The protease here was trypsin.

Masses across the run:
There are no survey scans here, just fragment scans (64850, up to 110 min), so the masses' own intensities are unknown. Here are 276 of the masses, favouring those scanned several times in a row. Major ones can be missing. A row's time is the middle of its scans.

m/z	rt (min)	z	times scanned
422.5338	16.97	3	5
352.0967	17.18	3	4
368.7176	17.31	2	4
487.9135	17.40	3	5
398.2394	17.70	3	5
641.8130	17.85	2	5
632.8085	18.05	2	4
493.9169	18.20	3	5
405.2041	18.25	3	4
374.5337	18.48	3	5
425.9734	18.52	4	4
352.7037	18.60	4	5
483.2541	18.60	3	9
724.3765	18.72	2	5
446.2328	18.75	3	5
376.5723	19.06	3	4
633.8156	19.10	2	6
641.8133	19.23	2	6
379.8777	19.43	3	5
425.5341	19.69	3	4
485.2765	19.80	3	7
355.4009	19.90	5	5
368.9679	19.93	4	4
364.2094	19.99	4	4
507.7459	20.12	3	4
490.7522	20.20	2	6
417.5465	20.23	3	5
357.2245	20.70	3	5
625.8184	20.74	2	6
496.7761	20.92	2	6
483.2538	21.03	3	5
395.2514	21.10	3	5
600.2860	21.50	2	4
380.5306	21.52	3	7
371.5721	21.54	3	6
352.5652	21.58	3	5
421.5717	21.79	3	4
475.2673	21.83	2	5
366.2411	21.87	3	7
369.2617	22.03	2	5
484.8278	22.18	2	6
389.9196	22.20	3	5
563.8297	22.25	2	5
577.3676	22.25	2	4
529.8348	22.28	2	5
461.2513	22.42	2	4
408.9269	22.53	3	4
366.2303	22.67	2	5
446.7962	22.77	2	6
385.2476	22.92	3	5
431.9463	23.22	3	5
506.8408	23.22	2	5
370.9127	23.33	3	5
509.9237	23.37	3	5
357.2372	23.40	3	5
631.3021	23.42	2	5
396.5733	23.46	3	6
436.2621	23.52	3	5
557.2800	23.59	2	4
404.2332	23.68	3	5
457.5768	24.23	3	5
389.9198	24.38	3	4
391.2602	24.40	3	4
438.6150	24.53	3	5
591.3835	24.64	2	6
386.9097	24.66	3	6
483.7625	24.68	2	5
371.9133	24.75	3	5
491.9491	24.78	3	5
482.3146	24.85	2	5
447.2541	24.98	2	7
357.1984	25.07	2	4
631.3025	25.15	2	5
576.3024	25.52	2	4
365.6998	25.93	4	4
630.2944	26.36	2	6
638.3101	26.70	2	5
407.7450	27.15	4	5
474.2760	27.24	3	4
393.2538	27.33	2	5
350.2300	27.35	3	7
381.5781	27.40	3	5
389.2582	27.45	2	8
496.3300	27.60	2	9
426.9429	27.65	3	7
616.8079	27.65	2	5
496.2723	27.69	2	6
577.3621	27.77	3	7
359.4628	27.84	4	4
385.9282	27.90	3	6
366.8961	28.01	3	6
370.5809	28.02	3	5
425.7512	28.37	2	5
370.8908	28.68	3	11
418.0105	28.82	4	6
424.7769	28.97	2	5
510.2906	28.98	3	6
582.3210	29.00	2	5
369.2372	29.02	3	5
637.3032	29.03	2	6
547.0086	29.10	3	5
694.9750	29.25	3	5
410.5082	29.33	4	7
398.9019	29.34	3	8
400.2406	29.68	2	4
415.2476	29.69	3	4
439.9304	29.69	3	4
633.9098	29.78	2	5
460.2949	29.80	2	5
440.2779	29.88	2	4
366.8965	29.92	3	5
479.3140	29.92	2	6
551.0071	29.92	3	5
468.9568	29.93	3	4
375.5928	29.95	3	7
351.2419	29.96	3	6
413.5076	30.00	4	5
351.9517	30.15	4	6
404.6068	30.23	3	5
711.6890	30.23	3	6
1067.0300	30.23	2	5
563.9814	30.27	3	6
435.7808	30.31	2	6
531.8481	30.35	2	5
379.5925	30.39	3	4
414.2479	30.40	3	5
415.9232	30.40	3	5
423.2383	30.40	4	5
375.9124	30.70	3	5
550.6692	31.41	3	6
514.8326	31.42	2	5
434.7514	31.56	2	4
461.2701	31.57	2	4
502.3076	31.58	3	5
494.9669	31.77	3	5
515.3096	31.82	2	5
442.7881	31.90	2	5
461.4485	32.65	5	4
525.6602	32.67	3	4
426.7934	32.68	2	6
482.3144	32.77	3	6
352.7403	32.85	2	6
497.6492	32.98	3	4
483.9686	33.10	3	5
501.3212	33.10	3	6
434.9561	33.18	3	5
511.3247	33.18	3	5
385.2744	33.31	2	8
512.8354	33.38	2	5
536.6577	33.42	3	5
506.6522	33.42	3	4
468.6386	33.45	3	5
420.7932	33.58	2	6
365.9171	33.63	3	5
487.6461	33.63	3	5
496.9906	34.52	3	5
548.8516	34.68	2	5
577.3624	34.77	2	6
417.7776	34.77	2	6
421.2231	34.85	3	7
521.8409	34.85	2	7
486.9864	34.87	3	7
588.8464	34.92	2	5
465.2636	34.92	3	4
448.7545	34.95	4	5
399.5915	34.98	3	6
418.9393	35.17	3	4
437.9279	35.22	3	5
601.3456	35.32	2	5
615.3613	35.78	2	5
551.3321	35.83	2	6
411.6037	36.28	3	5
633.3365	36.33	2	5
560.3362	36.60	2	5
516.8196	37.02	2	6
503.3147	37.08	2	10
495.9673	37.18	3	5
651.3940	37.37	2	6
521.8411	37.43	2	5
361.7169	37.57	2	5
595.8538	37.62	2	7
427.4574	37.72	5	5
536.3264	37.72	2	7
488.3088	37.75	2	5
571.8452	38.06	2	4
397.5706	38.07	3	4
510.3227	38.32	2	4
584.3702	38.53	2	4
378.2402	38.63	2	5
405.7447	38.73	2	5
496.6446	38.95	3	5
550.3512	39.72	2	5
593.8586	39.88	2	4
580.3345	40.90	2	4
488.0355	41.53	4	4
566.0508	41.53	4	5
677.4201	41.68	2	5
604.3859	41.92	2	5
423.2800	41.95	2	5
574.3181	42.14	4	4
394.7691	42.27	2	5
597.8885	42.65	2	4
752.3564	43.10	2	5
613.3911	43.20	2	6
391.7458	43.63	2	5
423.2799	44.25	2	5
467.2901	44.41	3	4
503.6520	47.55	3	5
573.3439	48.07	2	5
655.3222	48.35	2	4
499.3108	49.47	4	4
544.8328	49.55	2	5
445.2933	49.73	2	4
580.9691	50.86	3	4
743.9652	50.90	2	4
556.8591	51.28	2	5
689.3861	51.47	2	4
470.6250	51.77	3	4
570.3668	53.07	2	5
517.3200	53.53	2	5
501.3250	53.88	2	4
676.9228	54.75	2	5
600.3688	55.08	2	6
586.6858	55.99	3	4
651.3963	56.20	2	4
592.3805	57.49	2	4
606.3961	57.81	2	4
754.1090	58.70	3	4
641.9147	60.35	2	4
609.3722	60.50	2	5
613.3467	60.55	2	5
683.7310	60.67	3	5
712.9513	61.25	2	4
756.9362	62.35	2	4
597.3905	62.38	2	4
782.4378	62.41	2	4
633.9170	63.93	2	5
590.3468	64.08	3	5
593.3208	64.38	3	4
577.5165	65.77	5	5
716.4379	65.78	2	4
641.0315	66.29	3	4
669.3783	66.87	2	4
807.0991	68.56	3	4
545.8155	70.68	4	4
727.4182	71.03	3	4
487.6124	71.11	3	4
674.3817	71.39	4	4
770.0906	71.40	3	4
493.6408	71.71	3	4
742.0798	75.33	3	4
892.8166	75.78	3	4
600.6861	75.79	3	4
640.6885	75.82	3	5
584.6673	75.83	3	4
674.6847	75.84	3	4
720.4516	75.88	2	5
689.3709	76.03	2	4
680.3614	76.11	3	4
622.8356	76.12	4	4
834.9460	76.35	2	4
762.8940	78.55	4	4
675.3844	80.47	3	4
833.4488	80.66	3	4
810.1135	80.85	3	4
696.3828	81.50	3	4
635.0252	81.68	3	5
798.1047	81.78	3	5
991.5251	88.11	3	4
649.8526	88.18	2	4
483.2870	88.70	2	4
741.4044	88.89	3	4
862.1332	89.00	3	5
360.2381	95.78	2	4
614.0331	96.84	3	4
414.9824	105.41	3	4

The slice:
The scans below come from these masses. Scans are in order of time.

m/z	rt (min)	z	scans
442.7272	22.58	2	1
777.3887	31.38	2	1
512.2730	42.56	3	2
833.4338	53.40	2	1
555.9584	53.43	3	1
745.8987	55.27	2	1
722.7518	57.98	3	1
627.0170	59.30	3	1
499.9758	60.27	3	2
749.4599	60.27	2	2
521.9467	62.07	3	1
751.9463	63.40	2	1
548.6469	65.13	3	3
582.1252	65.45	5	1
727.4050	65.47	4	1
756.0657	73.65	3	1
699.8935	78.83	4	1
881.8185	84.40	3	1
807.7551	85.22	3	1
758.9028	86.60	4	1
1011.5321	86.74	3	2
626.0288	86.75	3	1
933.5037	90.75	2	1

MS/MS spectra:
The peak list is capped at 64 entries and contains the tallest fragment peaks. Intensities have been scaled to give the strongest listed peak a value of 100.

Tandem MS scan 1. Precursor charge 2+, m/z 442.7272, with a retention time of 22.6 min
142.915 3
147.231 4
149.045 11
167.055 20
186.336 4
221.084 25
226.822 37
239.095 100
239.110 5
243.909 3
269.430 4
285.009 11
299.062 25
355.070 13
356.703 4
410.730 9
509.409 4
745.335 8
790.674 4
Peptide: unknown

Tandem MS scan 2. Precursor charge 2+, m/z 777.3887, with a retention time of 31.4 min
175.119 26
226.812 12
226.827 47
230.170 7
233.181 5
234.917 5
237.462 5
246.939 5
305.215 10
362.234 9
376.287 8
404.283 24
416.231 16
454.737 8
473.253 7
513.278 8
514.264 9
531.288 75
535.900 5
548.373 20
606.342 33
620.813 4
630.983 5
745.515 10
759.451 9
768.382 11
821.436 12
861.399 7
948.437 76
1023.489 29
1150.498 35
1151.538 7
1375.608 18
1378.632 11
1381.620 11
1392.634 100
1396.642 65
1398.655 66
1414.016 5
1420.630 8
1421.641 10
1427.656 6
Peptide: [TMTpro]-VSDSQSDQVER (confident)
Peak identities:
mz,ion
175.12,y1
531.29,y4
861.40,y7
948.44,y8
1150.50,y10
404.28,b1
606.34,b3
821.44,b5
1023.49,b7
513.28,y4-H2O
514.26,y4-NH3
376.29,a1
768.38,parent-H2O++
305.22,intact tag

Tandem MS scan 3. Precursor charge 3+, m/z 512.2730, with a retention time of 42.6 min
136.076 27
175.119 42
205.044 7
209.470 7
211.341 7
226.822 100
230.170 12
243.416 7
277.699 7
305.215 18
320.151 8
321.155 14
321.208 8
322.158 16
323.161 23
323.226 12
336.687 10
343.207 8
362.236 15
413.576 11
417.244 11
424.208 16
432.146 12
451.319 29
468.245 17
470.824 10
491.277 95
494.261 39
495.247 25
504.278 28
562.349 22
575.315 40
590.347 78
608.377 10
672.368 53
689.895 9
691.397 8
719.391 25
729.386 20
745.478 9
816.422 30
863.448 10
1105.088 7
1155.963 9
Peptide: [TMTpro]-GEVESGPASIER (confident)
Peak identities:
mz,ion
175.12,y1
417.24,y3
504.28,y4
575.32,y5
672.37,y6
336.69,y6++
729.39,y7
816.42,y8
362.24,b1
491.28,b2
590.35,b3
719.39,b4
863.45,b6
562.35,a3
691.40,a4
305.22,intact tag

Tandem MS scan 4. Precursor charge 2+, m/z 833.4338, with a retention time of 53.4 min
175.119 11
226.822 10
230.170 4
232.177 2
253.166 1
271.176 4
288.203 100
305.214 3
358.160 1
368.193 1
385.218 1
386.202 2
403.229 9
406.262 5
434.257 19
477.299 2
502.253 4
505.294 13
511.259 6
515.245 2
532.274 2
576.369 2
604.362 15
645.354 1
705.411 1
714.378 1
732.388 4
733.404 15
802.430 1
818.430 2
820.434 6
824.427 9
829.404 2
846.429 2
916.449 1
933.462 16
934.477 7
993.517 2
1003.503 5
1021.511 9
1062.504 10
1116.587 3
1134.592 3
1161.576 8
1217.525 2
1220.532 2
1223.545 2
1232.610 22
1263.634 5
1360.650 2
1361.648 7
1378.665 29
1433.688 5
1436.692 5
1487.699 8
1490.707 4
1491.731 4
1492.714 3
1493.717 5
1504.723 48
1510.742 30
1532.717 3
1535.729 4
Peptide: [TMTpro]-EAVESNSIEDLR (confident)
Peak identities:
mz,ion
175.12,y1
288.20,y2
403.23,y3
532.27,y4
645.35,y5
732.39,y6
846.43,y7
933.46,y8
1062.50,y9
1161.58,y10
1232.61,y11
434.26,b1
505.29,b2
604.36,b3
733.40,b4
820.43,b5
934.48,b6
1021.51,b7
1134.59,b8
1263.63,b9
1378.67,b10
271.18,y2-NH3
385.22,y3-H2O
386.20,y3-NH3
515.25,y4-NH3
714.38,y6-H2O
829.40,y7-NH3
802.43,b5-H2O
1003.50,b7-H2O
1116.59,b8-H2O
1360.65,b10-H2O
1361.65,b10-NH3
406.26,a1
477.30,a2
576.37,a3
705.41,a4
993.52,a7
824.43,parent-H2O++
358.16,internal IED
305.21,intact tag

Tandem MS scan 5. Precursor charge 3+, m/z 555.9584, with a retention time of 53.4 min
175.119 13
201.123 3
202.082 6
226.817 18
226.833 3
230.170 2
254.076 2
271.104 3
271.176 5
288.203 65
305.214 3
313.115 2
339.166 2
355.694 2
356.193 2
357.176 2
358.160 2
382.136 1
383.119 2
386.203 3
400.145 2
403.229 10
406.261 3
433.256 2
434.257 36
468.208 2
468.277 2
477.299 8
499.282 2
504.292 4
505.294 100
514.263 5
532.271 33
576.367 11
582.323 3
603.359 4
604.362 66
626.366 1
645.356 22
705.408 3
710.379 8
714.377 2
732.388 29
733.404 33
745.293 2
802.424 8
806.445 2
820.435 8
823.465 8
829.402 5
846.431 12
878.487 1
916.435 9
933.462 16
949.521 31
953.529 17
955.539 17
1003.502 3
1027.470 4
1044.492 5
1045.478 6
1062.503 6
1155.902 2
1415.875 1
The same neutral mass as scan 4, in a different charge state and at about the same time. The peaks in common include that scan's y2, y3, y4, y5, y6, y7, y8 and y9.
Peptide: [TMTpro]-EAVESNSIEDLR (confident)
Peak identities:
mz,ion
175.12,y1
288.20,y2
403.23,y3
532.27,y4
645.36,y5
732.39,y6
846.43,y7
933.46,y8
1062.50,y9
434.26,b1
505.29,b2
604.36,b3
733.40,b4
820.44,b5
271.18,y2-NH3
386.20,y3-NH3
514.26,y4-H2O
714.38,y6-H2O
829.40,y7-NH3
916.44,y8-NH3
1044.49,y9-H2O
1045.48,y9-NH3
802.42,b5-H2O
1003.50,b7-H2O
406.26,a1
477.30,a2
576.37,a3
705.41,a4
201.12,internal SI
202.08,internal SN
358.16,internal IED
305.21,intact tag

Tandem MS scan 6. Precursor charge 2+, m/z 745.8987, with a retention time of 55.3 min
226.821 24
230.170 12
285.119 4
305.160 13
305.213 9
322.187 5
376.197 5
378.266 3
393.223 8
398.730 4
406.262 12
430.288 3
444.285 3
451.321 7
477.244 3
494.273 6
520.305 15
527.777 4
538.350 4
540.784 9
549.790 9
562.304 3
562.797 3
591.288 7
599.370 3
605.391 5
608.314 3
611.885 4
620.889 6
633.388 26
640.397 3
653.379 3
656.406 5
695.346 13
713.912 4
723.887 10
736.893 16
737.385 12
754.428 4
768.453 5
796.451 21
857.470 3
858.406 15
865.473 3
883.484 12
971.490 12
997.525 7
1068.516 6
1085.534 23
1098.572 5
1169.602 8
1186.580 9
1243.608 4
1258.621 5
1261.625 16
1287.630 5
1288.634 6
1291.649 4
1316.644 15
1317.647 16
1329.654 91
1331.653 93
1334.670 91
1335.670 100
Peptide: [TMTpro]-TNLYSNTAFR (confident)
Peak identities:
mz,ion
322.19,y2
393.22,y3
494.27,y4
608.31,y5
695.35,y6
858.41,y7
971.49,y8
1085.53,y9
406.26,b1
520.31,b2
633.39,b3
796.45,b4
883.48,b5
997.53,b6
1098.57,b7
1169.60,b8
305.16,y2-NH3
376.20,y3-NH3
477.24,y4-NH3
591.29,y5-NH3
1068.52,y9-NH3
865.47,b5-H2O
378.27,a1
605.39,a3
768.45,a4
736.89,parent-H2O++
737.39,parent-NH3++
305.21,intact tag

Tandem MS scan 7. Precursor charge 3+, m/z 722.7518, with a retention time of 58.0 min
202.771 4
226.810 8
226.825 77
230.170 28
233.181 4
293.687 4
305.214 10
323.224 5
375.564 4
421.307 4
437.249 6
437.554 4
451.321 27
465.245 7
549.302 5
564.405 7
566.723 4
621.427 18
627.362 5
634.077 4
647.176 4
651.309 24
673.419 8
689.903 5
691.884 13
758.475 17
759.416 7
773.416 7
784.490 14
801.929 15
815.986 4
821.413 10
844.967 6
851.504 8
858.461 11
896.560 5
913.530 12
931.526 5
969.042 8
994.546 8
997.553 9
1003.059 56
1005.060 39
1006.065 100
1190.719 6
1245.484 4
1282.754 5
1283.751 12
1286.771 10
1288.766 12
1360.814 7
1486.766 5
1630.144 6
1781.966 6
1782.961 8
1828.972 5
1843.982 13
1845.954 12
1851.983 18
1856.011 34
Peptide: [TMTpro]-C[Carbamidomethyl]ADAVK[TMTpro]EYGIK[TMTpro] (confident)
Peak identities:
mz,ion
451.32,y1
564.41,y2
621.43,y3
784.49,y4
913.53,y5
673.42,y6++
758.48,y8++
815.99,y9++
851.50,y10++
465.25,b1
651.31,b3
821.41,b5
627.36,b6++
691.88,b7++
773.42,b8++
801.93,b9++
858.46,b10++
437.25,a1
305.21,intact tag

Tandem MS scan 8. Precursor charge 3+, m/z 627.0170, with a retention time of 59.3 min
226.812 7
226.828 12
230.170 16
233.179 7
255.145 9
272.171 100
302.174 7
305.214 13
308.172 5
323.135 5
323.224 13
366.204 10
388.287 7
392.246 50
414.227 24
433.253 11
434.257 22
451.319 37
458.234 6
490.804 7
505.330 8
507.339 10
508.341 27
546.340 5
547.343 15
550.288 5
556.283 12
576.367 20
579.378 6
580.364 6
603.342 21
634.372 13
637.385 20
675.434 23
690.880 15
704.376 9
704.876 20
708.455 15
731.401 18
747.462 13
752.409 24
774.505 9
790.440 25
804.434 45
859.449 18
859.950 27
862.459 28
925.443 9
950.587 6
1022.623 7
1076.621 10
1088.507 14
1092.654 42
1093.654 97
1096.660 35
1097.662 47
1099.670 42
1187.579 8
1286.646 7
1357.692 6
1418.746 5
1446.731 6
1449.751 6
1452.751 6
Peptide: [TMTpro]-SLAVVYDVNRGEPR (confident)
Peak identities:
mz,ion
272.17,y2
458.23,y4
414.23,y7++
392.25,b1
505.33,b2
576.37,b3
675.43,b4
774.51,b5
804.43,b12++
255.15,y2-NH3
925.44,y8-NH3
1088.51,y9-NH3
1187.58,y10-NH3
1286.65,y11-NH3
1357.69,y12-NH3
731.40,b11-NH3++
305.21,intact tag

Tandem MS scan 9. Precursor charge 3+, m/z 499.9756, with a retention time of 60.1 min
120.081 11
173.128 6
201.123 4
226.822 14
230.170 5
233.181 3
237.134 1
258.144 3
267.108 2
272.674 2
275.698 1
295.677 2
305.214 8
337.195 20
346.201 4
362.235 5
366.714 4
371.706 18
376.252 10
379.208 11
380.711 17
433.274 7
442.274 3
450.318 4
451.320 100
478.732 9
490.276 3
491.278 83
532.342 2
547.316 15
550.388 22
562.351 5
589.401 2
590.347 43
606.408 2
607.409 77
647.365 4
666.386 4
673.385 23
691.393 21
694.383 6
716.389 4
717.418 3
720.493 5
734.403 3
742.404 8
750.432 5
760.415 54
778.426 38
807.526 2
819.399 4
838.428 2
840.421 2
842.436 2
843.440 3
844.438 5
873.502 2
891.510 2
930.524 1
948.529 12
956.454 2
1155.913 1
Peptide: [TMTpro]-ADVTSLGVK[TMTpro] (confident)
Peak identities:
mz,ion
451.32,y1
550.39,y2
275.70,y2++
607.41,y3
720.49,y4
807.53,y5
376.25,b1
491.28,b2
590.35,b3
691.39,b4
778.43,b5
891.51,b6
948.53,b7
589.40,y3-H2O
673.39,b4-H2O
760.42,b5-H2O
873.50,b6-H2O
930.52,b7-H2O
562.35,a3
750.43,a5
173.13,internal VT-CO
201.12,internal VT
258.14,internal SLG
305.21,intact tag

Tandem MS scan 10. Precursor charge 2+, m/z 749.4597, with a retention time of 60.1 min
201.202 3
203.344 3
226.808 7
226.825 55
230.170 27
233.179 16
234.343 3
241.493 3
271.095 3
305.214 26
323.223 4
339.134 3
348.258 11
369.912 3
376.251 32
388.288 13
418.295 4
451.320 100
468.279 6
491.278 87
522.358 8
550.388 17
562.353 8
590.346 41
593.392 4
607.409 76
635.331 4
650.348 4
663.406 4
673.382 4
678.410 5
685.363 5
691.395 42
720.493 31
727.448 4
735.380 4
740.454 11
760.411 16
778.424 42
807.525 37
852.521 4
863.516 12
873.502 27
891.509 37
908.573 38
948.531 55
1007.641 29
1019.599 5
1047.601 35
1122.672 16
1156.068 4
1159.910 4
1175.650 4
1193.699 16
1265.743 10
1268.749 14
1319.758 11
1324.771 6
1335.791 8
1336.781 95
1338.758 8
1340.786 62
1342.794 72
The same neutral mass as scan 9, at another charge and at about the same time. Recurring here: scan 9's b5, b6, b7, y1, y2, y3, y4 and y5.
Peptide: [TMTpro]-ADVTSLGVK[TMTpro] (confident)
Peak identities:
mz,ion
451.32,y1
550.39,y2
607.41,y3
720.49,y4
807.53,y5
908.57,y6
1007.64,y7
1122.67,y8
376.25,b1
491.28,b2
590.35,b3
691.40,b4
778.42,b5
891.51,b6
948.53,b7
1047.60,b8
673.38,b4-H2O
760.41,b5-H2O
873.50,b6-H2O
348.26,a1
562.35,a3
863.52,a6
1019.60,a8
740.45,parent-H2O++
305.21,intact tag

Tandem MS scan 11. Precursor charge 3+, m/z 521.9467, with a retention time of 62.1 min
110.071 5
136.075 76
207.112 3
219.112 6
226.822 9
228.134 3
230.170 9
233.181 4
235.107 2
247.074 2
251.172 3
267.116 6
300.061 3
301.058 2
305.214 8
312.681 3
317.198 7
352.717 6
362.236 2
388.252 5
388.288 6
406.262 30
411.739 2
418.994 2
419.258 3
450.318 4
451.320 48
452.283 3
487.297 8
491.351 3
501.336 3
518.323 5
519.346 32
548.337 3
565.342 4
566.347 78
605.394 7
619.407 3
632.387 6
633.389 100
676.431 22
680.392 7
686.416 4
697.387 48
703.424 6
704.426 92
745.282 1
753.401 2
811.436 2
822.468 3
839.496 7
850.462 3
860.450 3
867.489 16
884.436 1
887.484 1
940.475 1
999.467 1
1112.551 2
Peptide: [TMTpro]-FIDMEHGAIAR (fairly confident)
Peak identities:
mz,ion
487.30,y5
312.68,y6++
753.40,y7
884.44,y8
999.47,y9
1112.55,y10
452.28,b1
680.39,b3
811.44,b4
940.48,b5
110.07,imm H
305.21,intact tag

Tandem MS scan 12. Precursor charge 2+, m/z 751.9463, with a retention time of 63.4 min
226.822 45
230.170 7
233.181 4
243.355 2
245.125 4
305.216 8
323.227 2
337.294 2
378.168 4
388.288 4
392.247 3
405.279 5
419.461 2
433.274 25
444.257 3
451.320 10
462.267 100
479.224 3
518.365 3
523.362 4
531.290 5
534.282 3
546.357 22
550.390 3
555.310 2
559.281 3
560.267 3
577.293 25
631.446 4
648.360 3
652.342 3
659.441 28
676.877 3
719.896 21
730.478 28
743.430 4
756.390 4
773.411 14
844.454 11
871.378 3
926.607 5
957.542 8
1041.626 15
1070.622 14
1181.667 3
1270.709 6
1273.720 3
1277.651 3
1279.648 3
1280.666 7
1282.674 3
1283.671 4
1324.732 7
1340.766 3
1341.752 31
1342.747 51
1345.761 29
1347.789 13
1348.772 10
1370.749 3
Peptide: [TMTpro]-QLLAPVN[Deamidated]SISR (confident)
Peak identities:
mz,ion
462.27,y4
577.29,y5
773.41,y7
844.45,y8
957.54,y9
1070.62,y10
433.27,b1
546.36,b2
659.44,b3
730.48,b4
926.61,b6
1041.63,b7
245.13,y2-NH3
444.26,y4-H2O
559.28,y5-H2O
560.27,y5-NH3
756.39,y7-NH3
405.28,a1
518.37,a2
631.45,a3
743.43,parent-NH3++
305.22,intact tag

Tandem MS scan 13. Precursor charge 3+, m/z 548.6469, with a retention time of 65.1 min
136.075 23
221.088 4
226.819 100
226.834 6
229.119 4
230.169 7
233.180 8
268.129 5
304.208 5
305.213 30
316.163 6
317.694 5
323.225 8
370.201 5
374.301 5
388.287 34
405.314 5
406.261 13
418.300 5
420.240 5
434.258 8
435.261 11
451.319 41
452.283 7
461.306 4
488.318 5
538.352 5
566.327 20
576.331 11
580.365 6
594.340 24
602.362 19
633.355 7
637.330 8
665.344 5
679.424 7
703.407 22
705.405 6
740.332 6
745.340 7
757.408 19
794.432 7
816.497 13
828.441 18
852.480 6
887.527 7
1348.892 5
Peptide: [TMTpro]-TSTYALTNVTLR (confident)
Peak identities:
mz,ion
488.32,y4
602.36,y5
703.41,y6
816.50,y7
887.53,y8
406.26,b1
594.34,b3
757.41,b4
828.44,b5
435.26,y8-H2O++
136.08,imm Y
305.21,intact tag

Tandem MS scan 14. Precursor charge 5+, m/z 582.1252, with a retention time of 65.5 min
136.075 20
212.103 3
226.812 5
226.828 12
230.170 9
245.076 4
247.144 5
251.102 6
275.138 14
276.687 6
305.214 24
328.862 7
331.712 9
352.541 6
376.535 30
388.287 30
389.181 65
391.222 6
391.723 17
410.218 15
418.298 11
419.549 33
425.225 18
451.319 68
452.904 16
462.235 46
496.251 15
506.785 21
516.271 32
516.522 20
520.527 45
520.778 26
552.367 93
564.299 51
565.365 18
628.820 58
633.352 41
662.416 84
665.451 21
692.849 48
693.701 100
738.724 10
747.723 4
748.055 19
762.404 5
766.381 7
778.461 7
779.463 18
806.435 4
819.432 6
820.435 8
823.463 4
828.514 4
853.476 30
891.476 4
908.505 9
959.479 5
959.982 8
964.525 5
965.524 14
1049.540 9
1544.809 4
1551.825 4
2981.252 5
Peptide: [TMTpro]-RVWEHDEQFK[TMTpro]DYLTK[TMTpro] (confident)
Peak identities:
mz,ion
451.32,y1
552.37,y2
276.69,y2++
665.45,y3
828.51,y4
506.79,b5++
564.30,b6++
376.54,b6+++
628.82,b7++
419.55,b7+++
692.85,b8++
462.24,b8+++
766.38,b9++
693.70,b11+++
748.06,b12+++
819.43,b14+++
245.08,internal DE
823.46,internal QFK[TMTpro]D
136.08,imm Y
305.21,intact tag

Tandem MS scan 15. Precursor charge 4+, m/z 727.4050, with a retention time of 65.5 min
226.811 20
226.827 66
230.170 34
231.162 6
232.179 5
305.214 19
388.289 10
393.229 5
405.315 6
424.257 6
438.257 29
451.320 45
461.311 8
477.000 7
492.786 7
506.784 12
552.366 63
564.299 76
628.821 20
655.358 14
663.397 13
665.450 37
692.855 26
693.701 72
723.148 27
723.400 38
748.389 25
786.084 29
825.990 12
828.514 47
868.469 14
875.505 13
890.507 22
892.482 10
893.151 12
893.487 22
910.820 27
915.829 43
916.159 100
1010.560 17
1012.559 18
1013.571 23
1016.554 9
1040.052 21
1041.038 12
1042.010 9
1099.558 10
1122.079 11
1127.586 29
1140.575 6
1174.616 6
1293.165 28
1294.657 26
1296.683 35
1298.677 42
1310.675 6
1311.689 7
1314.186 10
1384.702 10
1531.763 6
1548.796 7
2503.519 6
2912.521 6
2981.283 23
Same neutral mass as scan 14, in a different charge state and at about the same time. Shared peaks include scan 14's b6++, b7++, b8++, b11+++, y1, y2, y3 and y4.
Peptide: [TMTpro]-RVWEHDEQFK[TMTpro]DYLTK[TMTpro] (confident)
Peak identities:
mz,ion
451.32,y1
552.37,y2
665.45,y3
828.51,y4
825.99,y8++
890.51,y9++
1016.55,y11++
461.31,b1
231.16,b1++
875.51,b4
438.26,b4++
1012.56,b5
506.78,b5++
1127.59,b6
564.30,b6++
628.82,b7++
1384.70,b8
692.86,b8++
1531.76,b9
655.36,b10+++
1040.05,b11++
693.70,b11+++
723.15,parent-NH3++++
305.21,intact tag
723.40,parent-NH3++++ isotope
1013.57,b5 isotope

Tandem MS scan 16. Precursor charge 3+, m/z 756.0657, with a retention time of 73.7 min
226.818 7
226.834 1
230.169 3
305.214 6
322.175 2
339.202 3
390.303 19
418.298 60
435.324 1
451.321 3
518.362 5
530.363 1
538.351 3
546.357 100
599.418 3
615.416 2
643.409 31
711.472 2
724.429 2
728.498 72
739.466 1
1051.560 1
Peptide: [TMTpro]-TLGTN[Deamidated]TSAFAGTDWSK[TMTpro] (leaning)
Peak identities:
mz,ion
451.32,y1
538.35,y2
724.43,y3
1051.56,b8
305.21,intact tag

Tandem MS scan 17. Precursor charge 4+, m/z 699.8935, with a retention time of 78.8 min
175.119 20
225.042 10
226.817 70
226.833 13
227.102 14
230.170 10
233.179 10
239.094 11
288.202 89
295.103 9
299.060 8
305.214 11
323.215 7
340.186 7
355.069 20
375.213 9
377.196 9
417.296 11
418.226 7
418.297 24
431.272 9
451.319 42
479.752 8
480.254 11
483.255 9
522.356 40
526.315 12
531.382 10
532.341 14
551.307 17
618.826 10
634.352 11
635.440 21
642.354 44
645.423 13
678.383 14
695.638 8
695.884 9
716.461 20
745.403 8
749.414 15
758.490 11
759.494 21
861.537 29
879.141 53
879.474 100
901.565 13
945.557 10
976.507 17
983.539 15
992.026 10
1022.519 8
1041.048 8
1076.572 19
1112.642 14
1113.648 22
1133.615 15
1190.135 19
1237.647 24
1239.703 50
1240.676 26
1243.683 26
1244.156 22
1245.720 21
Peptide: [TMTpro]-LNLAVTNDRVESELK[TMTpro]EMAR (confident)
Peak identities:
mz,ion
175.12,y1
377.20,y3
526.32,y6++
634.35,y8++
551.31,y11+++
1041.05,y15++
1076.57,y16++
1190.14,y18++
418.30,b1
532.34,b2
645.42,b3
716.46,b4
695.64,parent-NH3++++
305.21,intact tag
695.88,parent-NH3++++ isotope

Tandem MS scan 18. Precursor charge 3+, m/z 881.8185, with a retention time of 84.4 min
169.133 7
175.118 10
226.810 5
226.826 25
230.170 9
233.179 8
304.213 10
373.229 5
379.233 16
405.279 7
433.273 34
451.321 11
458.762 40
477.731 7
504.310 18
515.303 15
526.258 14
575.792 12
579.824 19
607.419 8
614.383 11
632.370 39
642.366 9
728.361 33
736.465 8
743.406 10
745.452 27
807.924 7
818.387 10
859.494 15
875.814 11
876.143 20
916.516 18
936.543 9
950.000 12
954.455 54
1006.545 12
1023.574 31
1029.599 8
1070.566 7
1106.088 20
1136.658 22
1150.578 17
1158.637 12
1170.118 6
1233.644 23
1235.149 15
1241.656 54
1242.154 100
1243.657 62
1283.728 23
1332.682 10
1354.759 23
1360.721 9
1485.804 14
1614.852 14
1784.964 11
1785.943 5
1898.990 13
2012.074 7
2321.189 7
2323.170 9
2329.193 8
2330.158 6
Peptide: [TMTpro]-QAQINGLEMAFLSAEEK[TMTpro]R (confident)
Peak identities:
mz,ion
175.12,y1
607.42,y2
304.21,y2++
736.47,y3
936.54,y5
1023.57,y6
1136.66,y7
1283.73,y8
642.37,y8++
1354.76,y9
1485.80,y10
743.41,y10++
1614.85,y11
807.92,y11++
1784.96,y13
1898.99,y14
950.00,y14++
2012.07,y15
1006.55,y15++
1070.57,y16++
1106.09,y17++
433.27,b1
504.31,b2
632.37,b3
745.45,b4
859.49,b5
916.52,b6
1029.60,b7
1158.64,b8
1360.72,b10
405.28,a1
875.81,parent-H2O+++
876.14,parent-NH3+++

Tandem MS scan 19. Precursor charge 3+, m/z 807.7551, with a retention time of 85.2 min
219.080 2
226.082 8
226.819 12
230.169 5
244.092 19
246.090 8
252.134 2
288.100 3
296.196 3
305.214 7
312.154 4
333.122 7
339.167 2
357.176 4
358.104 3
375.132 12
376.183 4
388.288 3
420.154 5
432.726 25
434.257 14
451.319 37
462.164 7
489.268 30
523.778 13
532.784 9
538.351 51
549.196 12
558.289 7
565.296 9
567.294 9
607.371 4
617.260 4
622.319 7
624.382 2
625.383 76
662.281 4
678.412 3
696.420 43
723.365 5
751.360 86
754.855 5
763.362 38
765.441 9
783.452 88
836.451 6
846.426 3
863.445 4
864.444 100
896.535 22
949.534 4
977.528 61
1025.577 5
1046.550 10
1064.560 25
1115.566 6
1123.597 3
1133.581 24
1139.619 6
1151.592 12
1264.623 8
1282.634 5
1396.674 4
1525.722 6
Peptide: [TMTpro]-EMGELLSSMNEISASSK[TMTpro] (confident)
Peak identities:
mz,ion
451.32,y1
538.35,y2
625.38,y3
696.42,y4
783.45,y5
896.54,y6
1025.58,y7
1139.62,y8
434.26,b1
565.30,b2
622.32,b3
751.36,b4
864.44,b5
977.53,b6
1064.56,b7
1151.59,b8
1282.63,b9
1396.67,b10
1525.72,b11
607.37,y3-H2O
678.41,y4-H2O
765.44,y5-H2O
846.43,b5-H2O
1046.55,b7-H2O
1133.58,b8-H2O
1264.62,b9-H2O
723.37,a4
836.45,a5
949.53,a6
1123.60,a8
219.08,internal SM
226.08,internal NE-H2O
244.09,internal NE
246.09,internal MN
333.12,internal SMN
339.17,internal NEI-H2O
357.18,internal NEI
375.13,internal MNE
420.15,internal SSMN
462.16,internal SMNE
305.21,intact tag

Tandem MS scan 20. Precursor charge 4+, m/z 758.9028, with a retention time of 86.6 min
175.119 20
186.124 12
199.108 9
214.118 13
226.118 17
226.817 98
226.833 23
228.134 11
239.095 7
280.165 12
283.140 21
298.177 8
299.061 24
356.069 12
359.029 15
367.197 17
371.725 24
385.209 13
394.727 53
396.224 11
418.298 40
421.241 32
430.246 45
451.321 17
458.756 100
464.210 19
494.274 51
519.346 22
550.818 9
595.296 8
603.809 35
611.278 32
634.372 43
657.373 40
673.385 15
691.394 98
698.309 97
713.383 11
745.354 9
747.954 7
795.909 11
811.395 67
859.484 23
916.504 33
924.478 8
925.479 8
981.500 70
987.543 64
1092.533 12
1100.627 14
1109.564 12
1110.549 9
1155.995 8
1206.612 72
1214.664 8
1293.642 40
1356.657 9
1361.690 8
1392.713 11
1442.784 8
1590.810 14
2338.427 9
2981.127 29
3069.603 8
Peptide: [TMTpro]-ITN[Deamidated]GPAGALNVEPTVSPQGLLSFSSDR (confident)
Peak identities:
mz,ion
175.12,y1
464.21,y4
611.28,y5
698.31,y6
811.40,y7
924.48,y8
981.50,y9
1109.56,y10
1206.61,y11
603.81,y11++
1293.64,y12
1392.71,y13
1590.81,y15
795.91,y15++
418.30,b1
519.35,b2
634.37,b3
691.39,b4
859.48,b6
916.50,b7
987.54,b8
1100.63,b9
1214.66,b10
1442.78,b12
1092.53,y10-NH3
595.30,y11-NH3++
673.39,b4-H2O
186.12,internal NV-CO
199.11,internal PT
214.12,internal NV
226.12,internal PQ
228.13,internal LN
280.17,internal PTV-H2O
283.14,internal PQG
298.18,internal PTV
385.21,internal PTVS
396.22,internal PQGL
925.48,y8 isotope

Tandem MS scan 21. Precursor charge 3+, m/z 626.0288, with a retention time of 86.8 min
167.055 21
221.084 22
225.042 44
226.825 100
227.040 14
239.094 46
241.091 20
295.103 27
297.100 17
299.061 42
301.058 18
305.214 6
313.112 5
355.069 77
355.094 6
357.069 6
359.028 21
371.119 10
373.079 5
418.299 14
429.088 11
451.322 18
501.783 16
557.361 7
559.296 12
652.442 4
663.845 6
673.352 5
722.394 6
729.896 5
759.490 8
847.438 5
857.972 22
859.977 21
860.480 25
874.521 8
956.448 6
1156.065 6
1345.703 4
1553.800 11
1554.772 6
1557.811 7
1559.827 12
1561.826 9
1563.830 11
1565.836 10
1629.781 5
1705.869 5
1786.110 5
Peptide: [TMTpro]-ILLDDGLMEVK[TMTpro] plus a sodium ion in place of a proton (+21.982 Da), site not determined (tentative)
Peak identities:
mz,ion
451.32,y1
501.78,y6++
559.30,y7++
1345.70,y9
673.35,y9++
729.90,y10++
418.30,b1
759.49,b4
874.52,b5
305.21,intact tag

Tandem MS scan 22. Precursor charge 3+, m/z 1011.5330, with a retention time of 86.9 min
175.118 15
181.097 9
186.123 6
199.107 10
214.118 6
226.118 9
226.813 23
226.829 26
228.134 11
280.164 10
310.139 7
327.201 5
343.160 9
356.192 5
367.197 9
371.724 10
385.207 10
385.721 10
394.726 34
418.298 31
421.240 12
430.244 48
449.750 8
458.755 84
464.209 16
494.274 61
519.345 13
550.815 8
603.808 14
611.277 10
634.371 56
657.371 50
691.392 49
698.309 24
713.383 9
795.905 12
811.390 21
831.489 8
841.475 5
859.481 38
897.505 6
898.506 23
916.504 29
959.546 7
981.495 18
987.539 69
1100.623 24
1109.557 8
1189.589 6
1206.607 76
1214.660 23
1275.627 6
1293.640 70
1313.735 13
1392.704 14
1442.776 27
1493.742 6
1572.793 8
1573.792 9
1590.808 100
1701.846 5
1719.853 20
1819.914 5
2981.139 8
The same neutral mass as scan 20, at another charge and at about the same time. Recurring here: that scan's y9, y10, y11, y11++, y12, y13, y15 and y15++.
Peptide: [TMTpro]-ITN[Deamidated]GPAGALNVEPTVSPQGLLSFSSDR (confident)
Peak identities:
mz,ion
175.12,y1
464.21,y4
611.28,y5
698.31,y6
811.39,y7
981.50,y9
1109.56,y10
1206.61,y11
603.81,y11++
1293.64,y12
1392.70,y13
1493.74,y14
1590.81,y15
795.91,y15++
1719.85,y16
418.30,b1
519.35,b2
634.37,b3
691.39,b4
859.48,b6
916.50,b7
987.54,b8
1100.62,b9
1214.66,b10
1313.74,b11
1442.78,b12
1189.59,y11-NH3
1275.63,y12-H2O
1572.79,y15-H2O
1573.79,y15-NH3
1701.85,y16-H2O
841.48,b6-H2O
831.49,a6
959.55,a8
181.10,internal PT-H2O
186.12,internal NV-CO
199.11,internal PT
214.12,internal NV
226.12,internal PQ
228.13,internal LN
327.20,internal LNV
343.16,internal NVE
356.19,internal GALN
385.21,internal PTVS

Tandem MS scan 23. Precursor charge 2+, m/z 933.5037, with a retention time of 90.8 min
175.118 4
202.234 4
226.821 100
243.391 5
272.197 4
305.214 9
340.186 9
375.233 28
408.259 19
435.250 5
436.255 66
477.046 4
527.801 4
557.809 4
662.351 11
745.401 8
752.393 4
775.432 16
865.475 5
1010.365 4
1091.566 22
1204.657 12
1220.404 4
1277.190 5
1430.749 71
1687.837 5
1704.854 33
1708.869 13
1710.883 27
Peptide: [TMTpro]-MPELPELVYDSLR (tentative) or [TMTpro]-MPEIPELVYDSLR (tentative)
Peak identities, assuming the first:
mz,ion
175.12,y1
375.23,y3
752.39,y6
865.48,y7
1091.57,y9
1204.66,y10
1430.75,y12
436.26,b1
662.35,b3
775.43,b4
408.26,a1
340.19,internal PEL
305.21,intact tag

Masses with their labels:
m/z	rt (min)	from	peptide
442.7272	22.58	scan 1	no label
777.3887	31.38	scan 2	[TMTpro]-VSDSQSDQVER
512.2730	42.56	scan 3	[TMTpro]-GEVESGPASIER
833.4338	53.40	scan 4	[TMTpro]-EAVESNSIEDLR
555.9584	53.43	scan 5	[TMTpro]-EAVESNSIEDLR
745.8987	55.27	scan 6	[TMTpro]-TNLYSNTAFR
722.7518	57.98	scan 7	[TMTpro]-C[Carbamidomethyl]ADAVK[TMTpro]EYGIK[TMTpro]
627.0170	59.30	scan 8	[TMTpro]-SLAVVYDVNRGEPR
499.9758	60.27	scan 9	[TMTpro]-ADVTSLGVK[TMTpro]
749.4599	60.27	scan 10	[TMTpro]-ADVTSLGVK[TMTpro]
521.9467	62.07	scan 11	[TMTpro]-FIDMEHGAIAR
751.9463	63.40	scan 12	[TMTpro]-QLLAPVN[Deamidated]SISR
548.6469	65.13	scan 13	[TMTpro]-TSTYALTNVTLR
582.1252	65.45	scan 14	[TMTpro]-RVWEHDEQFK[TMTpro]DYLTK[TMTpro]
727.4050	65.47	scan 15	[TMTpro]-RVWEHDEQFK[TMTpro]DYLTK[TMTpro]
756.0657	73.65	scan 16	[TMTpro]-TLGTN[Deamidated]TSAFAGTDWSK[TMTpro] (uncertain)
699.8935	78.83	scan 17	[TMTpro]-LNLAVTNDRVESELK[TMTpro]EMAR
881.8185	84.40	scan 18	[TMTpro]-QAQINGLEMAFLSAEEK[TMTpro]R
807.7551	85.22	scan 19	[TMTpro]-EMGELLSSMNEISASSK[TMTpro]
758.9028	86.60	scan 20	[TMTpro]-ITN[Deamidated]GPAGALNVEPTVSPQGLLSFSSDR
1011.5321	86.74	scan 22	[TMTpro]-ITN[Deamidated]GPAGALNVEPTVSPQGLLSFSSDR
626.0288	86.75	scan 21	[TMTpro]-ILLDDGLMEVK[TMTpro] + a sodium ion in place of a proton (+21.982 Da) (site open) (only a guess)
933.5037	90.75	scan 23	[TMTpro]-MPELPELVYDSLR (I or L uncertain)